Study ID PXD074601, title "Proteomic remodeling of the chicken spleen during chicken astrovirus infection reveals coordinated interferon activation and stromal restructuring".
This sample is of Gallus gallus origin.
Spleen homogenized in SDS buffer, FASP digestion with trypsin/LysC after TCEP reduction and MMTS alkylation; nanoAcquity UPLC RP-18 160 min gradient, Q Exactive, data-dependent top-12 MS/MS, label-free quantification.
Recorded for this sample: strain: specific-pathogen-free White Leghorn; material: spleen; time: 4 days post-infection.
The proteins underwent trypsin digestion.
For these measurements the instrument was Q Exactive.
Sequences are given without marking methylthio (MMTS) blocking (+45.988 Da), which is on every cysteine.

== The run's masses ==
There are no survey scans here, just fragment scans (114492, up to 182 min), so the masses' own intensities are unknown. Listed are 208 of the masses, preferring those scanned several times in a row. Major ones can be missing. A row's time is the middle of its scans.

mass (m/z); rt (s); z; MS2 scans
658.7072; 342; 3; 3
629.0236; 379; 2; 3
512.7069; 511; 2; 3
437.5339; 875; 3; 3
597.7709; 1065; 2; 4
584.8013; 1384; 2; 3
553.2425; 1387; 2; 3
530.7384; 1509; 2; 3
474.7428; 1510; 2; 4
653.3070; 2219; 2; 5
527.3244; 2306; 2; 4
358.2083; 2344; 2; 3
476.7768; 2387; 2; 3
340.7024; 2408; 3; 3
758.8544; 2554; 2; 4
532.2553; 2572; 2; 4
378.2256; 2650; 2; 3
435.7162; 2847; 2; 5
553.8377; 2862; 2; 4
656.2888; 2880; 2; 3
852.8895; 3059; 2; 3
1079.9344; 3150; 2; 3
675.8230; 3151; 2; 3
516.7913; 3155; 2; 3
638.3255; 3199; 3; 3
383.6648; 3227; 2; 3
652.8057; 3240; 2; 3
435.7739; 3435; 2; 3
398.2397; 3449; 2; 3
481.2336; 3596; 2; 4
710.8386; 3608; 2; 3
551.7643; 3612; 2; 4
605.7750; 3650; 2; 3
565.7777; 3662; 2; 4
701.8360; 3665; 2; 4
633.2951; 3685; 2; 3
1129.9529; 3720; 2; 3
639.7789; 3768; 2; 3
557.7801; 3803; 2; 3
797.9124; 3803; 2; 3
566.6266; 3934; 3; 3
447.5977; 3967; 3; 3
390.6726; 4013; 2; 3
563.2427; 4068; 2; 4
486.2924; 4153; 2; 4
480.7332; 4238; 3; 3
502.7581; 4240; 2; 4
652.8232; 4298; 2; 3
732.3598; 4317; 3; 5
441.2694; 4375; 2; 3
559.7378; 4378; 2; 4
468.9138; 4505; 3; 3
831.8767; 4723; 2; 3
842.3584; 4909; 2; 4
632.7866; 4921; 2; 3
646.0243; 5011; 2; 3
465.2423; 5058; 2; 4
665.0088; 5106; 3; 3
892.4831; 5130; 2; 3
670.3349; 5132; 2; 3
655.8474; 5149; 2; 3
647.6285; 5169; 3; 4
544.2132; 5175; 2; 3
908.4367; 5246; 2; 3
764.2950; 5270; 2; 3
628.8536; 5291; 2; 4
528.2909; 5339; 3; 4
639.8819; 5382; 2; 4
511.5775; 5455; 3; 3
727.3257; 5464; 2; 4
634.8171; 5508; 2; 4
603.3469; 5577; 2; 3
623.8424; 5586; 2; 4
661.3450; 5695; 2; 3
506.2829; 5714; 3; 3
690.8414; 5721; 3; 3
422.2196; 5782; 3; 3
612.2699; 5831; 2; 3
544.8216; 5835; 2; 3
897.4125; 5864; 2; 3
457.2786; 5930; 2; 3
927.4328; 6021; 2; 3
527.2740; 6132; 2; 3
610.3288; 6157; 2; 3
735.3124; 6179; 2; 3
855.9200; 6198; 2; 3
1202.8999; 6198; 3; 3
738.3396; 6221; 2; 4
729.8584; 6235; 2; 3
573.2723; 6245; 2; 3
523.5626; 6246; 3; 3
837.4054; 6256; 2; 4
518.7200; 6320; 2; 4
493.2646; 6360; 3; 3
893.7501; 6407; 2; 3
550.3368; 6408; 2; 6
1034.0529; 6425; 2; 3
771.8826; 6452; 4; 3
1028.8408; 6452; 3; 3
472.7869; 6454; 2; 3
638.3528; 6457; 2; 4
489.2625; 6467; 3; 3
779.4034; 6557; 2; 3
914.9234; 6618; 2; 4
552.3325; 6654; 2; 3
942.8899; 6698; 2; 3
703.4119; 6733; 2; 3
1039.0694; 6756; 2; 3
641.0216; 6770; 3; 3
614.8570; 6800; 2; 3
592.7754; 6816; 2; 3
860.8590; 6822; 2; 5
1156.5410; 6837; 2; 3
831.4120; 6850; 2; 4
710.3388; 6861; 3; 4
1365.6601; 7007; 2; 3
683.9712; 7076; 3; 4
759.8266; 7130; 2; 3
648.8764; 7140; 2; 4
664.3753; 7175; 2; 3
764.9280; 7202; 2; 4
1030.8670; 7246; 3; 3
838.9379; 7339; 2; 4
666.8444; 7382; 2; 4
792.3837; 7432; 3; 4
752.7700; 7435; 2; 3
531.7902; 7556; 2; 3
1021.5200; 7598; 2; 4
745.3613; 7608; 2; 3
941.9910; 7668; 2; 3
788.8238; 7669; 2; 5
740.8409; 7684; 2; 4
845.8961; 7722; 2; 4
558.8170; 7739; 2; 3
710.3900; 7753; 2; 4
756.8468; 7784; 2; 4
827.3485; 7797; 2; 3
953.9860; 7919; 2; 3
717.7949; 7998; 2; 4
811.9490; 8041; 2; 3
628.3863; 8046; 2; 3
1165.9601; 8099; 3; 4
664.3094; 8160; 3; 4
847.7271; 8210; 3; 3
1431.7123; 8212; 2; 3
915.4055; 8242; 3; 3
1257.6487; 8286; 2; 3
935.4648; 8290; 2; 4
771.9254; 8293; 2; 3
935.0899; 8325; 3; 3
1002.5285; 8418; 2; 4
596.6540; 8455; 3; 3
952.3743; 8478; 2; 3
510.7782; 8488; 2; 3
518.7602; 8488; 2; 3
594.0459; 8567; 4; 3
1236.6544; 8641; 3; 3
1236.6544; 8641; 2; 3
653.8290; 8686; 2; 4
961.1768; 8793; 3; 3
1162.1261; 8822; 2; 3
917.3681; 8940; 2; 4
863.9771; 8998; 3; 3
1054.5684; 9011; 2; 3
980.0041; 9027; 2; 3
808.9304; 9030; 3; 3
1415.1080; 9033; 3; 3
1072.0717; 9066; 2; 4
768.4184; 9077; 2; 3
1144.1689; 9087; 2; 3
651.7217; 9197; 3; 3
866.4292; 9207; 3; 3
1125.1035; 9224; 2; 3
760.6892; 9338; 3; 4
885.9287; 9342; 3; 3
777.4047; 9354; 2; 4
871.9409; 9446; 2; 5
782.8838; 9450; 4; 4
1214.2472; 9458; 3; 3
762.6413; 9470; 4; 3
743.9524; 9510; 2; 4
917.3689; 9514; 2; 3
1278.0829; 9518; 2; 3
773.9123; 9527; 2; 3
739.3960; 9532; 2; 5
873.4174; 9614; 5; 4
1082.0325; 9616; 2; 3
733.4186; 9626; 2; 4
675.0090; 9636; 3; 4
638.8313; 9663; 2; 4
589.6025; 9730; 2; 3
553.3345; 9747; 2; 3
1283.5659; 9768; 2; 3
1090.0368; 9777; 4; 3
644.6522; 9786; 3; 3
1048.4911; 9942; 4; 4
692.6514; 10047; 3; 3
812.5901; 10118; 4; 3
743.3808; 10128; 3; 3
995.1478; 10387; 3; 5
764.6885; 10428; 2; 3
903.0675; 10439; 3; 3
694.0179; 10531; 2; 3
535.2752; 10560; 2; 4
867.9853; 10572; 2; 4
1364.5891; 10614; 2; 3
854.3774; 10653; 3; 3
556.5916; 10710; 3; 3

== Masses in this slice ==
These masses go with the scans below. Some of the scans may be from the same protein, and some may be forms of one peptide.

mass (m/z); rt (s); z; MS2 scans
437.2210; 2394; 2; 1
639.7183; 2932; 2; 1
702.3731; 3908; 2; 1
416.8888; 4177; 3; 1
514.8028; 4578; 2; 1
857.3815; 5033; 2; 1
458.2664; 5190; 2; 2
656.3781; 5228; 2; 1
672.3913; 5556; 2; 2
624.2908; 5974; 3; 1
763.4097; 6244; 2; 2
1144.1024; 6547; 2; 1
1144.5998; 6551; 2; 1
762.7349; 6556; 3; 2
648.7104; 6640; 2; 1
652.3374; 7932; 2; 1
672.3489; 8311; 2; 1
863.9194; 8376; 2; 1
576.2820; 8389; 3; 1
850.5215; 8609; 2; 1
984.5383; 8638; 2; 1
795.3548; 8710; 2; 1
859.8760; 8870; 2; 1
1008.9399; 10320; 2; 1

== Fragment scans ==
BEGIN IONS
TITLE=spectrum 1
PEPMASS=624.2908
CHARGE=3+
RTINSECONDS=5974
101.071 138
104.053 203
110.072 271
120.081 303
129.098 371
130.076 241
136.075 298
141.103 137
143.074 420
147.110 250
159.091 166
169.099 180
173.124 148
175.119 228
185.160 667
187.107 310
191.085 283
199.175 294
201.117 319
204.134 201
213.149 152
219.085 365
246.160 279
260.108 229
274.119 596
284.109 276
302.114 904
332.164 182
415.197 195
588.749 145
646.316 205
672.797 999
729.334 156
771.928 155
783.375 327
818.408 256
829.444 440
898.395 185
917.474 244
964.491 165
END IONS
Hits: {"SQRPCTSTPMIDSFVR": "possible, 45%", "something else": "possible, 55%"}
Peak identities:
m/z 101.071: immonium Q
m/z 104.053: immonium M
m/z 120.081: immonium F
m/z 175.119: y1
m/z 964.491: y8

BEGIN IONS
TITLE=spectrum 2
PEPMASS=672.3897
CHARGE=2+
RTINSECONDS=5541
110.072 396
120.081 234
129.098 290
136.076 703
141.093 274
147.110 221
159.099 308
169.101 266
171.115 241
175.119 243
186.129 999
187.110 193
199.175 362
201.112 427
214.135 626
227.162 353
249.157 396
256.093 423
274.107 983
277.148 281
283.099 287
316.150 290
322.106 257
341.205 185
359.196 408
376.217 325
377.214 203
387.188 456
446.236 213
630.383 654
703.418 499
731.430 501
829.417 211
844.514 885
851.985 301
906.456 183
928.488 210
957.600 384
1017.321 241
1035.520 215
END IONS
Hits: {"ASDLIITPATTLK": "confident, 99%"}
Peak identities:
m/z 256.093: b3-H2O
m/z 274.107: b3
m/z 316.150: internal SDL
m/z 359.196: a4
m/z 387.188: b4
m/z 630.383: y6
m/z 731.430: y7
m/z 844.514: y8
m/z 957.600: y9

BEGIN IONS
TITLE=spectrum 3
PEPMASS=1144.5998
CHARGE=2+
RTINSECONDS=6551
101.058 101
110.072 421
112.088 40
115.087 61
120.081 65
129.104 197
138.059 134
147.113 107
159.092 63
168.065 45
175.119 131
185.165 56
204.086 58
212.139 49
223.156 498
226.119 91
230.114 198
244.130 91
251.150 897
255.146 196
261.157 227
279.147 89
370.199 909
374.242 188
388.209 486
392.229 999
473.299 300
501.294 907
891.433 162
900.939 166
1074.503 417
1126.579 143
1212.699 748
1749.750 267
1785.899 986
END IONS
Hits: {"HLHIPTMEN[Deamidated]GPQLTTQILNK isolated at M+2": "probable, 90%"}
Peak identities:
m/z 110.072: immonium H
m/z 129.104: y1-H2O
m/z 147.113: y1
m/z 223.156: a2
m/z 226.119: internal PQ
m/z 230.114: internal TQ
m/z 244.130: y2-NH3
m/z 251.150: b2
m/z 261.157: y2
m/z 370.199: b3-H2O
m/z 374.242: y3
m/z 388.209: b3
m/z 473.299: a4
m/z 501.294: b4
m/z 891.433: b16-H2O++
m/z 1074.503: b9
m/z 1212.699: y11
m/z 1785.899: y16

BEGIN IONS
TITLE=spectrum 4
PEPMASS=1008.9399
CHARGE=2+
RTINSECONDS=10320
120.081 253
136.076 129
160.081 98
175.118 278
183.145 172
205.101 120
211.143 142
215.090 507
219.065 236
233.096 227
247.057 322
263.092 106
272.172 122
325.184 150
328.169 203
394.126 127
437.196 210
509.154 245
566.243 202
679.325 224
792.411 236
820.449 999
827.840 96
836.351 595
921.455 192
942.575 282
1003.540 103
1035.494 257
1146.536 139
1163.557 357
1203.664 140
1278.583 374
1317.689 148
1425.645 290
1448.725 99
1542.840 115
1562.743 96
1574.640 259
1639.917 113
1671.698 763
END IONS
Hits: {"MTLPCFDQNELLECIR": "confident, 99%"}
Peak identities:
m/z 120.081: immonium F
m/z 175.118: y1
m/z 205.101: a2
m/z 211.143: internal LP
m/z 233.096: b2
m/z 247.057: internal PC
m/z 328.169: b3-H2O
m/z 394.126: internal PCF
m/z 437.196: y3
m/z 509.154: internal PCFD
m/z 566.243: y4
m/z 679.325: y5
m/z 792.411: y6
m/z 827.840: y13-NH3++
m/z 836.351: y13++
m/z 921.455: y7
m/z 1035.494: y8
m/z 1146.536: y9-NH3
m/z 1163.557: y9
m/z 1278.583: y10
m/z 1425.645: y11
m/z 1574.640: y12
m/z 1671.698: y13

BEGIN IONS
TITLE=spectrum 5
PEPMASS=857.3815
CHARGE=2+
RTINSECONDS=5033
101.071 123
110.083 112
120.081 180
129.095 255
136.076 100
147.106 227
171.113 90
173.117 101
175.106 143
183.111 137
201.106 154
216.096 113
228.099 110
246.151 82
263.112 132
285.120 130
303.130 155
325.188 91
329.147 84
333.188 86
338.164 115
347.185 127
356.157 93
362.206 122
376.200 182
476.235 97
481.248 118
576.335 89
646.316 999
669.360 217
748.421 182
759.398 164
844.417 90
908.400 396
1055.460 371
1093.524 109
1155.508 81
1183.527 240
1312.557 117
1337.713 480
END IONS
Hits: {"VTNSEQFCIPSETGR": "confident, 99%"}
Peak identities:
m/z 101.071: immonium Q
m/z 120.081: immonium F
m/z 183.111: b2-H2O
m/z 285.120: internal TNS-H2O
m/z 303.130: internal TNS
m/z 333.188: y3
m/z 646.316: y6
m/z 759.398: y7
m/z 908.400: y8
m/z 1055.460: y9
m/z 1183.527: y10
m/z 1312.557: y11

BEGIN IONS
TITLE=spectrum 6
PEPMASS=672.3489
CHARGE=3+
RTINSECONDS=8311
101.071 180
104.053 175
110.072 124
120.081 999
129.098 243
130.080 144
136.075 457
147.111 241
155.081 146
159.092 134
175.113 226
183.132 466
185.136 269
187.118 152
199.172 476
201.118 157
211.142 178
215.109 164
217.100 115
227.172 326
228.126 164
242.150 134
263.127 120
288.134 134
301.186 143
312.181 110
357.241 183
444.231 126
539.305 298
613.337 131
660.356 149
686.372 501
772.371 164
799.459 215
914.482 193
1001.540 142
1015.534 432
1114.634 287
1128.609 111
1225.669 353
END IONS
Hits: {"QADFVQTPITDIFGGHIR": "probable, 90%"}
Peak identities:
m/z 101.071: a1
m/z 110.072: immonium H
m/z 120.081: immonium F
m/z 539.305: y5
m/z 613.337: y11++
m/z 686.372: y6
m/z 772.371: b7-H2O
m/z 799.459: y7
m/z 914.482: y8
m/z 1015.534: y9
m/z 1128.609: y10
m/z 1225.669: y11

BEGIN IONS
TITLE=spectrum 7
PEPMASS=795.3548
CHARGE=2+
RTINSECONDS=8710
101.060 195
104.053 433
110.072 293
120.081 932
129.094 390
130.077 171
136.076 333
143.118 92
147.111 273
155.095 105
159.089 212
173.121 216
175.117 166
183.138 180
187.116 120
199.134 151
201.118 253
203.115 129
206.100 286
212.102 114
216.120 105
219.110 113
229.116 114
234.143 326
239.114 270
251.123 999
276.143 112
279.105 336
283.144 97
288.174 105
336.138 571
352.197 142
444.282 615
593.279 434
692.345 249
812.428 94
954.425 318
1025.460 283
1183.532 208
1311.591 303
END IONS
Hits: {"MFGAGTACIVCPISK": "confident, 99%"}
Peak identities:
m/z 104.053: immonium M
m/z 120.081: immonium F
m/z 147.111: y1
m/z 234.143: y2
m/z 251.123: a2
m/z 336.138: b3
m/z 444.282: y4
m/z 593.279: y5
m/z 692.345: y6
m/z 954.425: y8
m/z 1025.460: y9
m/z 1183.532: y11
m/z 1311.591: y13

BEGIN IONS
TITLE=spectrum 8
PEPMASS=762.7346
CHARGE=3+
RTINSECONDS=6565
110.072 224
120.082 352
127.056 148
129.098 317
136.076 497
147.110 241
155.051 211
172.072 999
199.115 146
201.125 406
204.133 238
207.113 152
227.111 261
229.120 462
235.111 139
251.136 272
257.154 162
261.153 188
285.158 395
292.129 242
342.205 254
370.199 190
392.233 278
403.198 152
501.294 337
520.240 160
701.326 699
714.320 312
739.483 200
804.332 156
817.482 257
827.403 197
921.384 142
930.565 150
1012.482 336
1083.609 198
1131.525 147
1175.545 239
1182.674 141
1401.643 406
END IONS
Hits: {"HLHIPTMEN[Deamidated]GPQLTTQILNK": "likely, 75%", "something else": "unlikely, 25%"}
Peak identities:
m/z 110.072: immonium H
m/z 147.110: y1
m/z 261.153: y2
m/z 370.199: b3-H2O
m/z 501.294: b4
m/z 817.482: y7
m/z 827.403: b15-H2O++
m/z 930.565: y8
m/z 1131.525: b10

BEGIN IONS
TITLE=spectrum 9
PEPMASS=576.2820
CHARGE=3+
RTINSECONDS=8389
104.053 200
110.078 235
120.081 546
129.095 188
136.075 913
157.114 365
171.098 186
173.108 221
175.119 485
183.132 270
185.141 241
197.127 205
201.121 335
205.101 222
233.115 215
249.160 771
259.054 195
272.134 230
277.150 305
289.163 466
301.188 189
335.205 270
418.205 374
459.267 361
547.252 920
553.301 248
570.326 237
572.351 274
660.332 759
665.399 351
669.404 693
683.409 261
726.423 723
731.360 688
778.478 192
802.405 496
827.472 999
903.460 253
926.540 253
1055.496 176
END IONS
Hits: {"YITMSDLTAALEENR": "confident, 99%"}
Peak identities:
m/z 104.053: immonium M
m/z 136.075: immonium Y
m/z 175.119: y1
m/z 249.160: a2
m/z 272.134: y2-NH3
m/z 289.163: y2
m/z 418.205: y3
m/z 547.252: y4
m/z 660.332: y5
m/z 802.405: y7
m/z 903.460: y8

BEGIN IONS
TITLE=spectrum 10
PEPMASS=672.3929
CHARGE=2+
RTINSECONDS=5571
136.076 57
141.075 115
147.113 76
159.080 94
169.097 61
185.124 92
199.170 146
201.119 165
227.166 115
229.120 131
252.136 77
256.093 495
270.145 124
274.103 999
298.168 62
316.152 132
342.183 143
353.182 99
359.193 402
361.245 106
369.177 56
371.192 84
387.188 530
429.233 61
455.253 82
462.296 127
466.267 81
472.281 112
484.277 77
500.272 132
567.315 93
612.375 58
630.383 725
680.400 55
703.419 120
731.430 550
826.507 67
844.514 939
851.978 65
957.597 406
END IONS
The same precursor as scan 2. Shared peaks include that scan's b3, b4, y6, y7, y8 and y9.
Hits: {"ASDLIITPATTLK": "confident, 99%"}
Peak identities:
m/z 147.113: y1
m/z 169.097: internal PA
m/z 229.120: internal DL
m/z 252.136: internal TPA-H2O
m/z 256.093: b3-H2O
m/z 270.145: internal TPA
m/z 274.103: b3
m/z 316.152: internal SDL
m/z 359.193: a4
m/z 361.245: y3
m/z 369.177: b4-H2O
m/z 371.192: internal TPAT
m/z 387.188: b4
m/z 429.233: internal SDLI
m/z 462.296: y4
m/z 484.277: internal PATTL
m/z 500.272: b5
m/z 612.375: y6-H2O
m/z 630.383: y6
m/z 731.430: y7
m/z 826.507: y8-H2O
m/z 844.514: y8
m/z 957.597: y9

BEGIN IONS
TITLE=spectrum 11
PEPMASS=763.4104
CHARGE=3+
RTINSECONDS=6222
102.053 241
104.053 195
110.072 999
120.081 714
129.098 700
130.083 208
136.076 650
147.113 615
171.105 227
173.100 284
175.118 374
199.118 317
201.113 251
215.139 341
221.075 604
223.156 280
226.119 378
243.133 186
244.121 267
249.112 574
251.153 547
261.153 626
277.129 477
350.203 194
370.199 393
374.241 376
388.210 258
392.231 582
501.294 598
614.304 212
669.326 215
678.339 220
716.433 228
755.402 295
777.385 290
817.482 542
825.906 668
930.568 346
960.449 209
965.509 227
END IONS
Hits: {"HLHIPTMENGPQLTTQILNK isolated at M+3": "confident, 99%"}
Peak identities:
m/z 104.053: immonium M
m/z 110.072: immonium H
m/z 147.113: y1
m/z 215.139: internal LT
m/z 223.156: a2
m/z 226.119: internal PQ
m/z 251.153: b2
m/z 261.153: y2
m/z 350.203: b6++
m/z 370.199: b3-H2O
m/z 374.241: y3
m/z 388.210: b3
m/z 501.294: b4
m/z 614.304: b11++
m/z 669.326: b12-H2O++
m/z 678.339: b12++
m/z 716.433: y6
m/z 817.482: y7
m/z 930.568: y8

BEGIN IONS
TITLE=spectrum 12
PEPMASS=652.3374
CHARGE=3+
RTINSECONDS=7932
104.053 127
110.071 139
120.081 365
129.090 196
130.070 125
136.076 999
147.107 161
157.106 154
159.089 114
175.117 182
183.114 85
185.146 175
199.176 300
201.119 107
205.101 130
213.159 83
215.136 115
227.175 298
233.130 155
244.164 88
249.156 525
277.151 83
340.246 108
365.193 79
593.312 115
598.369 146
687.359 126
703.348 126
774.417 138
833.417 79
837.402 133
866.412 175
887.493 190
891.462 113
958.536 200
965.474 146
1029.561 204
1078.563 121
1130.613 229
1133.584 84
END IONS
Hits: {"YITMSDLTAALEENRVK isolated at M+1": "probable, 90%"}
Peak identities:
m/z 104.053: immonium M
m/z 136.076: immonium Y
m/z 249.156: a2
m/z 277.151: b2
m/z 774.417: y6
m/z 887.493: y7
m/z 958.536: y8
m/z 1029.561: y9
m/z 1130.613: y10

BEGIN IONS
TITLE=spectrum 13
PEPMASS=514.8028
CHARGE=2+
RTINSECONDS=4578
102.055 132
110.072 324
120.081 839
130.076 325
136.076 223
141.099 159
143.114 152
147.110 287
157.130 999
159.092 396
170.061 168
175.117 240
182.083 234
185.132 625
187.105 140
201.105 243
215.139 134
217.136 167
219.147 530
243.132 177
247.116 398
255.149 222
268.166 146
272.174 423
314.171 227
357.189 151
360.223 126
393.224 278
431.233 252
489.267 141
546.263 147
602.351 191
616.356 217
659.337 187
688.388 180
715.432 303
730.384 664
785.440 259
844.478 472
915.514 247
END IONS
Hits: {"IAELLENVK": "confident, 99%"}
Peak identities:
m/z 102.055: immonium E
m/z 314.171: b3
m/z 360.223: y3
m/z 489.267: y4
m/z 602.351: y5
m/z 715.432: y6
m/z 844.478: y7
m/z 915.514: y8

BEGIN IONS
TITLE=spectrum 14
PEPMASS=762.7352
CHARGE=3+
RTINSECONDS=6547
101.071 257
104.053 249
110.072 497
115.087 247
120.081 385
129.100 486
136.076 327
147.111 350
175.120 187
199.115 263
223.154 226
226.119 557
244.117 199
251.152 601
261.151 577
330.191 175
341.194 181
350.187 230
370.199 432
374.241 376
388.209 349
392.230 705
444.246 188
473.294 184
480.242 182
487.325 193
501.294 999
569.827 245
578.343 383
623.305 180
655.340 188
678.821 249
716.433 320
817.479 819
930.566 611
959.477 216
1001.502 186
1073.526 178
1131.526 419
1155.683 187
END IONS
Hits: {"HLHIPTMEN[Deamidated]GPQLTTQILNK": "probable, 90%"}
Peak identities:
m/z 101.071: immonium Q
m/z 104.053: immonium M
m/z 110.072: immonium H
m/z 147.111: y1
m/z 223.154: a2
m/z 226.119: internal PQ
m/z 251.152: b2
m/z 261.151: y2
m/z 341.194: b6-H2O++
m/z 370.199: b3-H2O
m/z 374.241: y3
m/z 388.209: b3
m/z 444.246: internal QLTT
m/z 480.242: b8++
m/z 487.325: y4
m/z 501.294: b4
m/z 569.827: y10-NH3++
m/z 578.343: y10++
m/z 678.821: b12++
m/z 716.433: y6
m/z 817.479: y7
m/z 930.566: y8
m/z 959.477: b8
m/z 1131.526: b10
m/z 1155.683: y10

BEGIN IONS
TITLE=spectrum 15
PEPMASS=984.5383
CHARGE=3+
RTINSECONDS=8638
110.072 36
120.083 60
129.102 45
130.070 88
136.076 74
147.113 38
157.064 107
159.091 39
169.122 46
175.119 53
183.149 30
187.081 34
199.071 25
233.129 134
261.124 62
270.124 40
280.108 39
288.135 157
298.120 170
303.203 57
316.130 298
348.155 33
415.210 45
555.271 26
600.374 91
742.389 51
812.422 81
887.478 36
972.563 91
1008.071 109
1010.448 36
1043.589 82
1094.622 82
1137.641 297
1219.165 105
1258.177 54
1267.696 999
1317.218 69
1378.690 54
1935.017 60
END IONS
Hits: {"EWVPYSTAASLYIRPTLIGTEPSLGVK isolated at M+3": "probable, 90%"}
Peak identities:
m/z 129.102: y1-H2O
m/z 136.076: immonium Y
m/z 147.113: y1
m/z 159.091: immonium W
m/z 233.129: internal PY-CO
m/z 261.124: internal PY
m/z 288.135: a2
m/z 298.120: b2-H2O
m/z 303.203: y3
m/z 316.130: b2
m/z 348.155: internal PYS
m/z 600.374: y6
m/z 887.478: y9
m/z 972.563: y18++
m/z 1008.071: y19++
m/z 1043.589: y20++
m/z 1137.641: y22++
m/z 1219.165: y23++
m/z 1267.696: y24++
m/z 1317.218: y25++

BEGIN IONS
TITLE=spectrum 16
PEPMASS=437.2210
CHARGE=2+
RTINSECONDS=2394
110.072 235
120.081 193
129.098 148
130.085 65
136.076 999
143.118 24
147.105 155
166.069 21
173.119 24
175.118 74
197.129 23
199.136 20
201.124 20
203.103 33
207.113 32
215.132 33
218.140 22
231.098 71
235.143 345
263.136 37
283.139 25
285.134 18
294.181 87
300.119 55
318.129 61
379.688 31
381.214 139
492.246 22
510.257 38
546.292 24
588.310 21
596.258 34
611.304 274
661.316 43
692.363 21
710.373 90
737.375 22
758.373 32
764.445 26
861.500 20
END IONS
Hits: {"YVTESFK": "confident, 99%"}
Peak identities:
m/z 120.081: immonium F
m/z 130.085: y1-NH3
m/z 136.076: immonium Y
m/z 201.124: internal VT
m/z 203.103: internal TE-CO
m/z 231.098: internal TE
m/z 235.143: a2
m/z 263.136: b2
m/z 294.181: y2
m/z 300.119: internal TES-H2O
m/z 318.129: internal TES
m/z 381.214: y3
m/z 492.246: y4-H2O
m/z 510.257: y4
m/z 611.304: y5
m/z 692.363: y6-H2O
m/z 710.373: y6

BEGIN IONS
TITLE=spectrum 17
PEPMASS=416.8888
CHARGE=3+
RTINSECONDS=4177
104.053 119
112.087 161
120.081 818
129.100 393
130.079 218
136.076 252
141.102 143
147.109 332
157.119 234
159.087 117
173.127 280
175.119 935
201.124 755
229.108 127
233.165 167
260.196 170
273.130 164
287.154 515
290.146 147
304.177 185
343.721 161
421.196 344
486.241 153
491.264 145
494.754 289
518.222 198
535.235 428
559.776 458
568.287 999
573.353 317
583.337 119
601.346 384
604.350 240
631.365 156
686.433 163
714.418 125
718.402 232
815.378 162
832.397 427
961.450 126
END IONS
Hits: {"LFRPSLNMDR": "confident, 99%"}
Peak identities:
m/z 104.053: immonium M
m/z 112.087: immonium R-NH3
m/z 120.081: immonium F
m/z 173.127: internal SL-CO
m/z 175.119: y1
m/z 201.124: internal SL
m/z 233.165: a2
m/z 290.146: y2
m/z 304.177: internal FR
m/z 486.241: y8-NH3++
m/z 494.754: y8++
m/z 535.235: y4
m/z 559.776: y9-NH3++
m/z 568.287: y9++
m/z 573.353: a5
m/z 583.337: b5-H2O
m/z 601.346: b5
m/z 815.378: y7-NH3
m/z 832.397: y7

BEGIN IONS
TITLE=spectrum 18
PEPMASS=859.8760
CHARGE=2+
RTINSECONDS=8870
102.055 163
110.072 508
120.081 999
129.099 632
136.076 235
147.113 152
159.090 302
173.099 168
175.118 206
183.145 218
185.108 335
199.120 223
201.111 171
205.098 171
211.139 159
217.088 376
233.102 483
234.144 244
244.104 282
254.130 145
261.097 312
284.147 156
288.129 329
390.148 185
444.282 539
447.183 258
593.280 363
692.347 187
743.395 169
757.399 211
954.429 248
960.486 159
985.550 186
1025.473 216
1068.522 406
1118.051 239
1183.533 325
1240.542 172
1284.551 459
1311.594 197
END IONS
Relative to scan 7, this peptide measures about 129.04 Da heavier. The peaks in common include scan 7's y2, y4, y5, y6, y8, y9, y11 and y13.
Hits: {"EMFGAGTACIVCPISK": "confident, 99%"}
Peak identities:
m/z 102.055: a1
m/z 120.081: immonium F
m/z 147.113: y1
m/z 234.144: y2
m/z 390.148: b3-H2O
m/z 444.282: y4
m/z 593.280: y5
m/z 692.347: y6
m/z 954.429: y8
m/z 1025.473: y9
m/z 1183.533: y11
m/z 1311.594: y13

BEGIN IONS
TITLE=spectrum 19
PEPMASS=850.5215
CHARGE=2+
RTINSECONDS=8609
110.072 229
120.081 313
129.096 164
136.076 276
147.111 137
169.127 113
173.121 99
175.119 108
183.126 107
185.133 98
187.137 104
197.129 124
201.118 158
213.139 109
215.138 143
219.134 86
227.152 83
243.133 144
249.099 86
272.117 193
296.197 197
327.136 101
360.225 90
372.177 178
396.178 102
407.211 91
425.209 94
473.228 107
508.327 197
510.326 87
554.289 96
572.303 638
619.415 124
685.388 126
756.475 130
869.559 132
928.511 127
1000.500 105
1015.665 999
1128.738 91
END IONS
Hits: {"VTLEELPPVLVLHLK": "possible, 60%", "something else": "possible, 40%"}
Peak identities:
m/z 110.072: immonium H
m/z 147.111: y1
m/z 197.129: internal PV
m/z 215.138: internal TL
m/z 243.133: internal LE
m/z 296.197: b3-H2O
m/z 372.177: internal LEE
m/z 508.327: y9++
m/z 554.289: b5-H2O
m/z 572.303: b5
m/z 619.415: internal PPVLVL
m/z 685.388: b6
m/z 1015.665: y9
m/z 1128.738: y10

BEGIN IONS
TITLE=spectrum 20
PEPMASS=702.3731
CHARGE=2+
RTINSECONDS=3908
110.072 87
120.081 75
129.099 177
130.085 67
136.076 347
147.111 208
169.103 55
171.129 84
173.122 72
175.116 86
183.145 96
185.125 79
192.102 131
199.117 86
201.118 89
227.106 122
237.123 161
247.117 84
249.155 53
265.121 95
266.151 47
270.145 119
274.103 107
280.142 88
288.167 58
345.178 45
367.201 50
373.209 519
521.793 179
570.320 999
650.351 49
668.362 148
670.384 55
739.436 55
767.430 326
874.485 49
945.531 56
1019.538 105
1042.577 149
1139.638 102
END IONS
Hits: {"YTPPATSTLVPEK": "confident, 99%"}
Peak identities:
m/z 130.085: y1-NH3
m/z 136.076: immonium Y
m/z 147.111: y1
m/z 237.123: a2
m/z 265.121: b2
m/z 266.151: internal PPA
m/z 270.145: internal PAT
m/z 367.201: internal TPPA
m/z 373.209: y3
m/z 521.793: y10++
m/z 570.320: y11++
m/z 874.485: y8
m/z 945.531: y9
m/z 1042.577: y10
m/z 1139.638: y11

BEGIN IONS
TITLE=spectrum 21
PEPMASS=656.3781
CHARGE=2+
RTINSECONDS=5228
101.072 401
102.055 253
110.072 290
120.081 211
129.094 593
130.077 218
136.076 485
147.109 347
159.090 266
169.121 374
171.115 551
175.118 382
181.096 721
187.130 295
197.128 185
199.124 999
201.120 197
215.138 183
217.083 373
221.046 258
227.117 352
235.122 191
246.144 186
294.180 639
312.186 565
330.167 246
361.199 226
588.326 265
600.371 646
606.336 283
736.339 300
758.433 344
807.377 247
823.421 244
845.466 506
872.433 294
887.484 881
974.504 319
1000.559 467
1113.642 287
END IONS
Hits: {"PTLIGTEPSLGVK": "probable, 90%"}
Peak identities:
m/z 102.055: immonium E
m/z 147.109: y1
m/z 171.115: a2
m/z 181.096: b2-H2O
m/z 294.180: b3-H2O
m/z 312.186: b3
m/z 600.371: y6
m/z 887.484: y9
m/z 1000.559: y10
m/z 1113.642: y11

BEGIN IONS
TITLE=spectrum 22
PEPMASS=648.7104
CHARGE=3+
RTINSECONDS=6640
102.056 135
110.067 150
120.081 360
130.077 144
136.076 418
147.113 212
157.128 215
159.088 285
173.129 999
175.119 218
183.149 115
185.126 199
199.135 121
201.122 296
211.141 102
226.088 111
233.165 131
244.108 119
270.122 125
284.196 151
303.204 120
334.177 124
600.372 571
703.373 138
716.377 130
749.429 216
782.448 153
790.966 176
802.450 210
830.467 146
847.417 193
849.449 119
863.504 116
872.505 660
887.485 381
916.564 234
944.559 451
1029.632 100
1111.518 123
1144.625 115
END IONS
Compared with scan 21, the neutral mass is about 632.37 Da heavier. The peaks in common include scan 21's y1, y6 and y9. Shifted by that mass: scan 21's b3 to 944.559 (b8 here).
Hits: {"SLYIRPTLIGTEPSLGVK": "probable, 90%"}
Peak identities:
m/z 102.056: immonium E
m/z 136.076: immonium Y
m/z 147.113: y1
m/z 173.129: a2
m/z 201.122: b2
m/z 284.196: internal LIG
m/z 303.204: y3
m/z 600.372: y6
m/z 790.966: y15++
m/z 830.467: y8
m/z 863.504: y16-H2O++
m/z 872.505: y16++
m/z 887.485: y9
m/z 916.564: a8
m/z 944.559: b8

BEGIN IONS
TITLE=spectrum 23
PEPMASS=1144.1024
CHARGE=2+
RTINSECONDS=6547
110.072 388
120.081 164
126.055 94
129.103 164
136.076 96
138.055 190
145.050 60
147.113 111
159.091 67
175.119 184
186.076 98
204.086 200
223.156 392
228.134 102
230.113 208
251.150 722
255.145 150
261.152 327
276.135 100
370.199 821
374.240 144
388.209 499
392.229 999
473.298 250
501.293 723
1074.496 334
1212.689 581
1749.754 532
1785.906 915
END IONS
Hits: {"HLHIPTMEN[Deamidated]GPQLTTQILNK isolated at M+1": "probable, 90%"}
Peak identities:
m/z 110.072: immonium H
m/z 129.103: y1-H2O
m/z 147.113: y1
m/z 223.156: a2
m/z 228.134: internal LN
m/z 230.113: internal TQ
m/z 251.150: b2
m/z 370.199: b3-H2O
m/z 374.240: y3
m/z 388.209: b3
m/z 473.298: a4
m/z 501.293: b4
m/z 1074.496: b9
m/z 1212.689: y11
m/z 1785.906: y16

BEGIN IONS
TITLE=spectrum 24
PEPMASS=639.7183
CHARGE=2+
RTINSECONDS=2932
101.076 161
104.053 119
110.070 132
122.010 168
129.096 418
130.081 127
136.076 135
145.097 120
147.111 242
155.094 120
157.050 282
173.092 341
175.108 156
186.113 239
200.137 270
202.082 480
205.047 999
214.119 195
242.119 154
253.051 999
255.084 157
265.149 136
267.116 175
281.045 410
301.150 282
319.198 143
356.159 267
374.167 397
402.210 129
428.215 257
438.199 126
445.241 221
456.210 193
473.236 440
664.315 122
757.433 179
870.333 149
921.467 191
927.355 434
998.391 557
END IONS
Hits: {"CMAGGCSEEATK": "confident, 99%"}
Peak identities:
m/z 104.053: immonium M
m/z 122.010: a1
m/z 147.111: y1
m/z 253.051: a2
m/z 281.045: b2
m/z 319.198: y3
m/z 664.315: y6
m/z 870.333: y8
m/z 927.355: y9
m/z 998.391: y10

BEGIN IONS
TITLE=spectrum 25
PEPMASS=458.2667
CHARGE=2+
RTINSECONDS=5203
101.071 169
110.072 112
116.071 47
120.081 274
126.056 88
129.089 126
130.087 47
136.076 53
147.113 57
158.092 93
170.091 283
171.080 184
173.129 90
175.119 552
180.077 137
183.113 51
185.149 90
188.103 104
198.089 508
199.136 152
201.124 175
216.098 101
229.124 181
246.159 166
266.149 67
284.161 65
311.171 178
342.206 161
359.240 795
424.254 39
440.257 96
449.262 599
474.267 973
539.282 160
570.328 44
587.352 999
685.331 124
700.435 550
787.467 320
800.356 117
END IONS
Hits: {"QSILDLAR": "confident, 99%"}
Peak identities:
m/z 101.071: a1
m/z 158.092: y1-NH3
m/z 173.129: internal SI-CO
m/z 175.119: y1
m/z 183.113: internal SI-H2O
m/z 188.103: a2
m/z 198.089: b2-H2O
m/z 201.124: internal SI
m/z 216.098: b2
m/z 229.124: y4-NH3++
m/z 246.159: y2
m/z 311.171: b3-H2O
m/z 342.206: y6-NH3++
m/z 359.240: y3
m/z 424.254: b4-H2O
m/z 449.262: prec-H2O++
m/z 474.267: y4
m/z 539.282: b5-H2O
m/z 570.328: y5-NH3
m/z 587.352: y5
m/z 700.435: y6
m/z 787.467: y7

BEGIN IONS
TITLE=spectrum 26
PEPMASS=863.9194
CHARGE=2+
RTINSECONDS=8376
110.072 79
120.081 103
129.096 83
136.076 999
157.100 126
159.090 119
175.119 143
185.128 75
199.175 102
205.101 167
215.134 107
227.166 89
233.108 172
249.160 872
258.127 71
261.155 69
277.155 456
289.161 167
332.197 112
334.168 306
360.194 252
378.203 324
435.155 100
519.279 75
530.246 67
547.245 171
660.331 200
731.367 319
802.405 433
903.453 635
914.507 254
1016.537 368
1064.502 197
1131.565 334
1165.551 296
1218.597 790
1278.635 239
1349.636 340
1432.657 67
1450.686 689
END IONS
Same neutral mass as scan 9, in a different charge state and at about the same time. Recurring here: that scan's y1, y2, y4, y5, y7 and y8.
Hits: {"YITMSDLTAALEENR": "confident, 99%"}
Peak identities:
m/z 136.076: immonium Y
m/z 175.119: y1
m/z 185.128: internal AL
m/z 249.160: a2
m/z 277.155: b2
m/z 289.161: y2
m/z 360.194: b3-H2O
m/z 378.203: b3
m/z 435.155: internal TMSD
m/z 547.245: y4
m/z 660.331: y5
m/z 731.367: y6
m/z 802.405: y7
m/z 903.453: y8
m/z 1016.537: y9
m/z 1131.565: y10
m/z 1218.597: y11
m/z 1349.636: y12
m/z 1450.686: y13

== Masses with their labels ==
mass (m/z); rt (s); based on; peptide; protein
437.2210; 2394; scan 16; YVTESFK; BCAT1
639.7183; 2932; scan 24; CMAGGCSEEATK; BCAT1
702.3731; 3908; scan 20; YTPPATSTLVPEK; USP10
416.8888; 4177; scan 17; LFRPSLNMDR; BCAT1
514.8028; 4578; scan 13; IAELLENVK; USP10
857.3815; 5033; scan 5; VTNSEQFCIPSETGR; USP10
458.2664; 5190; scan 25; QSILDLAR; BCAT1
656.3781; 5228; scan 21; PTLIGTEPSLGVK; BCAT1
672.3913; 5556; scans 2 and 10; ASDLIITPATTLK; BCAT1
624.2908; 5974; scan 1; SQRPCTSTPMIDSFVR (only a guess); USP10, if the peptide is right
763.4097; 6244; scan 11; HLHIPTMENGPQLTTQILNK isolated at M+3; BCAT1
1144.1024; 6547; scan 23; HLHIPTMEN[Deamidated]GPQLTTQILNK isolated at M+1; BCAT1
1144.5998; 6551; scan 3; HLHIPTMEN[Deamidated]GPQLTTQILNK isolated at M+2; BCAT1
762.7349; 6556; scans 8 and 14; HLHIPTMEN[Deamidated]GPQLTTQILNK; BCAT1
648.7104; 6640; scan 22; SLYIRPTLIGTEPSLGVK; BCAT1
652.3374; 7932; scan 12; YITMSDLTAALEENRVK isolated at M+1; BCAT1
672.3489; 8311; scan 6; QADFVQTPITDIFGGHIR; USP10
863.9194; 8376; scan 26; YITMSDLTAALEENR; BCAT1
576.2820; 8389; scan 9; YITMSDLTAALEENR; BCAT1
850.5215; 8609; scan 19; VTLEELPPVLVLHLK (uncertain); USP10, if the peptide is right
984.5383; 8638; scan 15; EWVPYSTAASLYIRPTLIGTEPSLGVK isolated at M+3; BCAT1
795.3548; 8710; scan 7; MFGAGTACIVCPISK; BCAT1
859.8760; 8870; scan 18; EMFGAGTACIVCPISK; BCAT1
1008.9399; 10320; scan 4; MTLPCFDQNELLECIR; BCAT1

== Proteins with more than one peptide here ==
- Scans 2, 3, 4, 7, 9, 10, 11, 12, 14, 15, 16, 17, 18, 21, 22, 23, 24, 25 and 26: 14 peptides of Branched-chain-amino-acid aminotransferase (BCAT1, A0A8V0YKJ7). These scans cover residues 8-39, 129-138, 146-161, 169-195, 311-318, 329-361 and 368-387 of its 405 residues. Scan 8 may belong here too.
- Scans 5, 6, 13 and 20: 4 peptides of Ubiquitin carboxyl-terminal hydrolase 10 (USP10, Q5ZJN4). These scans cover residues 232-246, 350-362, 382-390 and 581-598 of its 785 residues. Scans 1 and 19 may belong here too.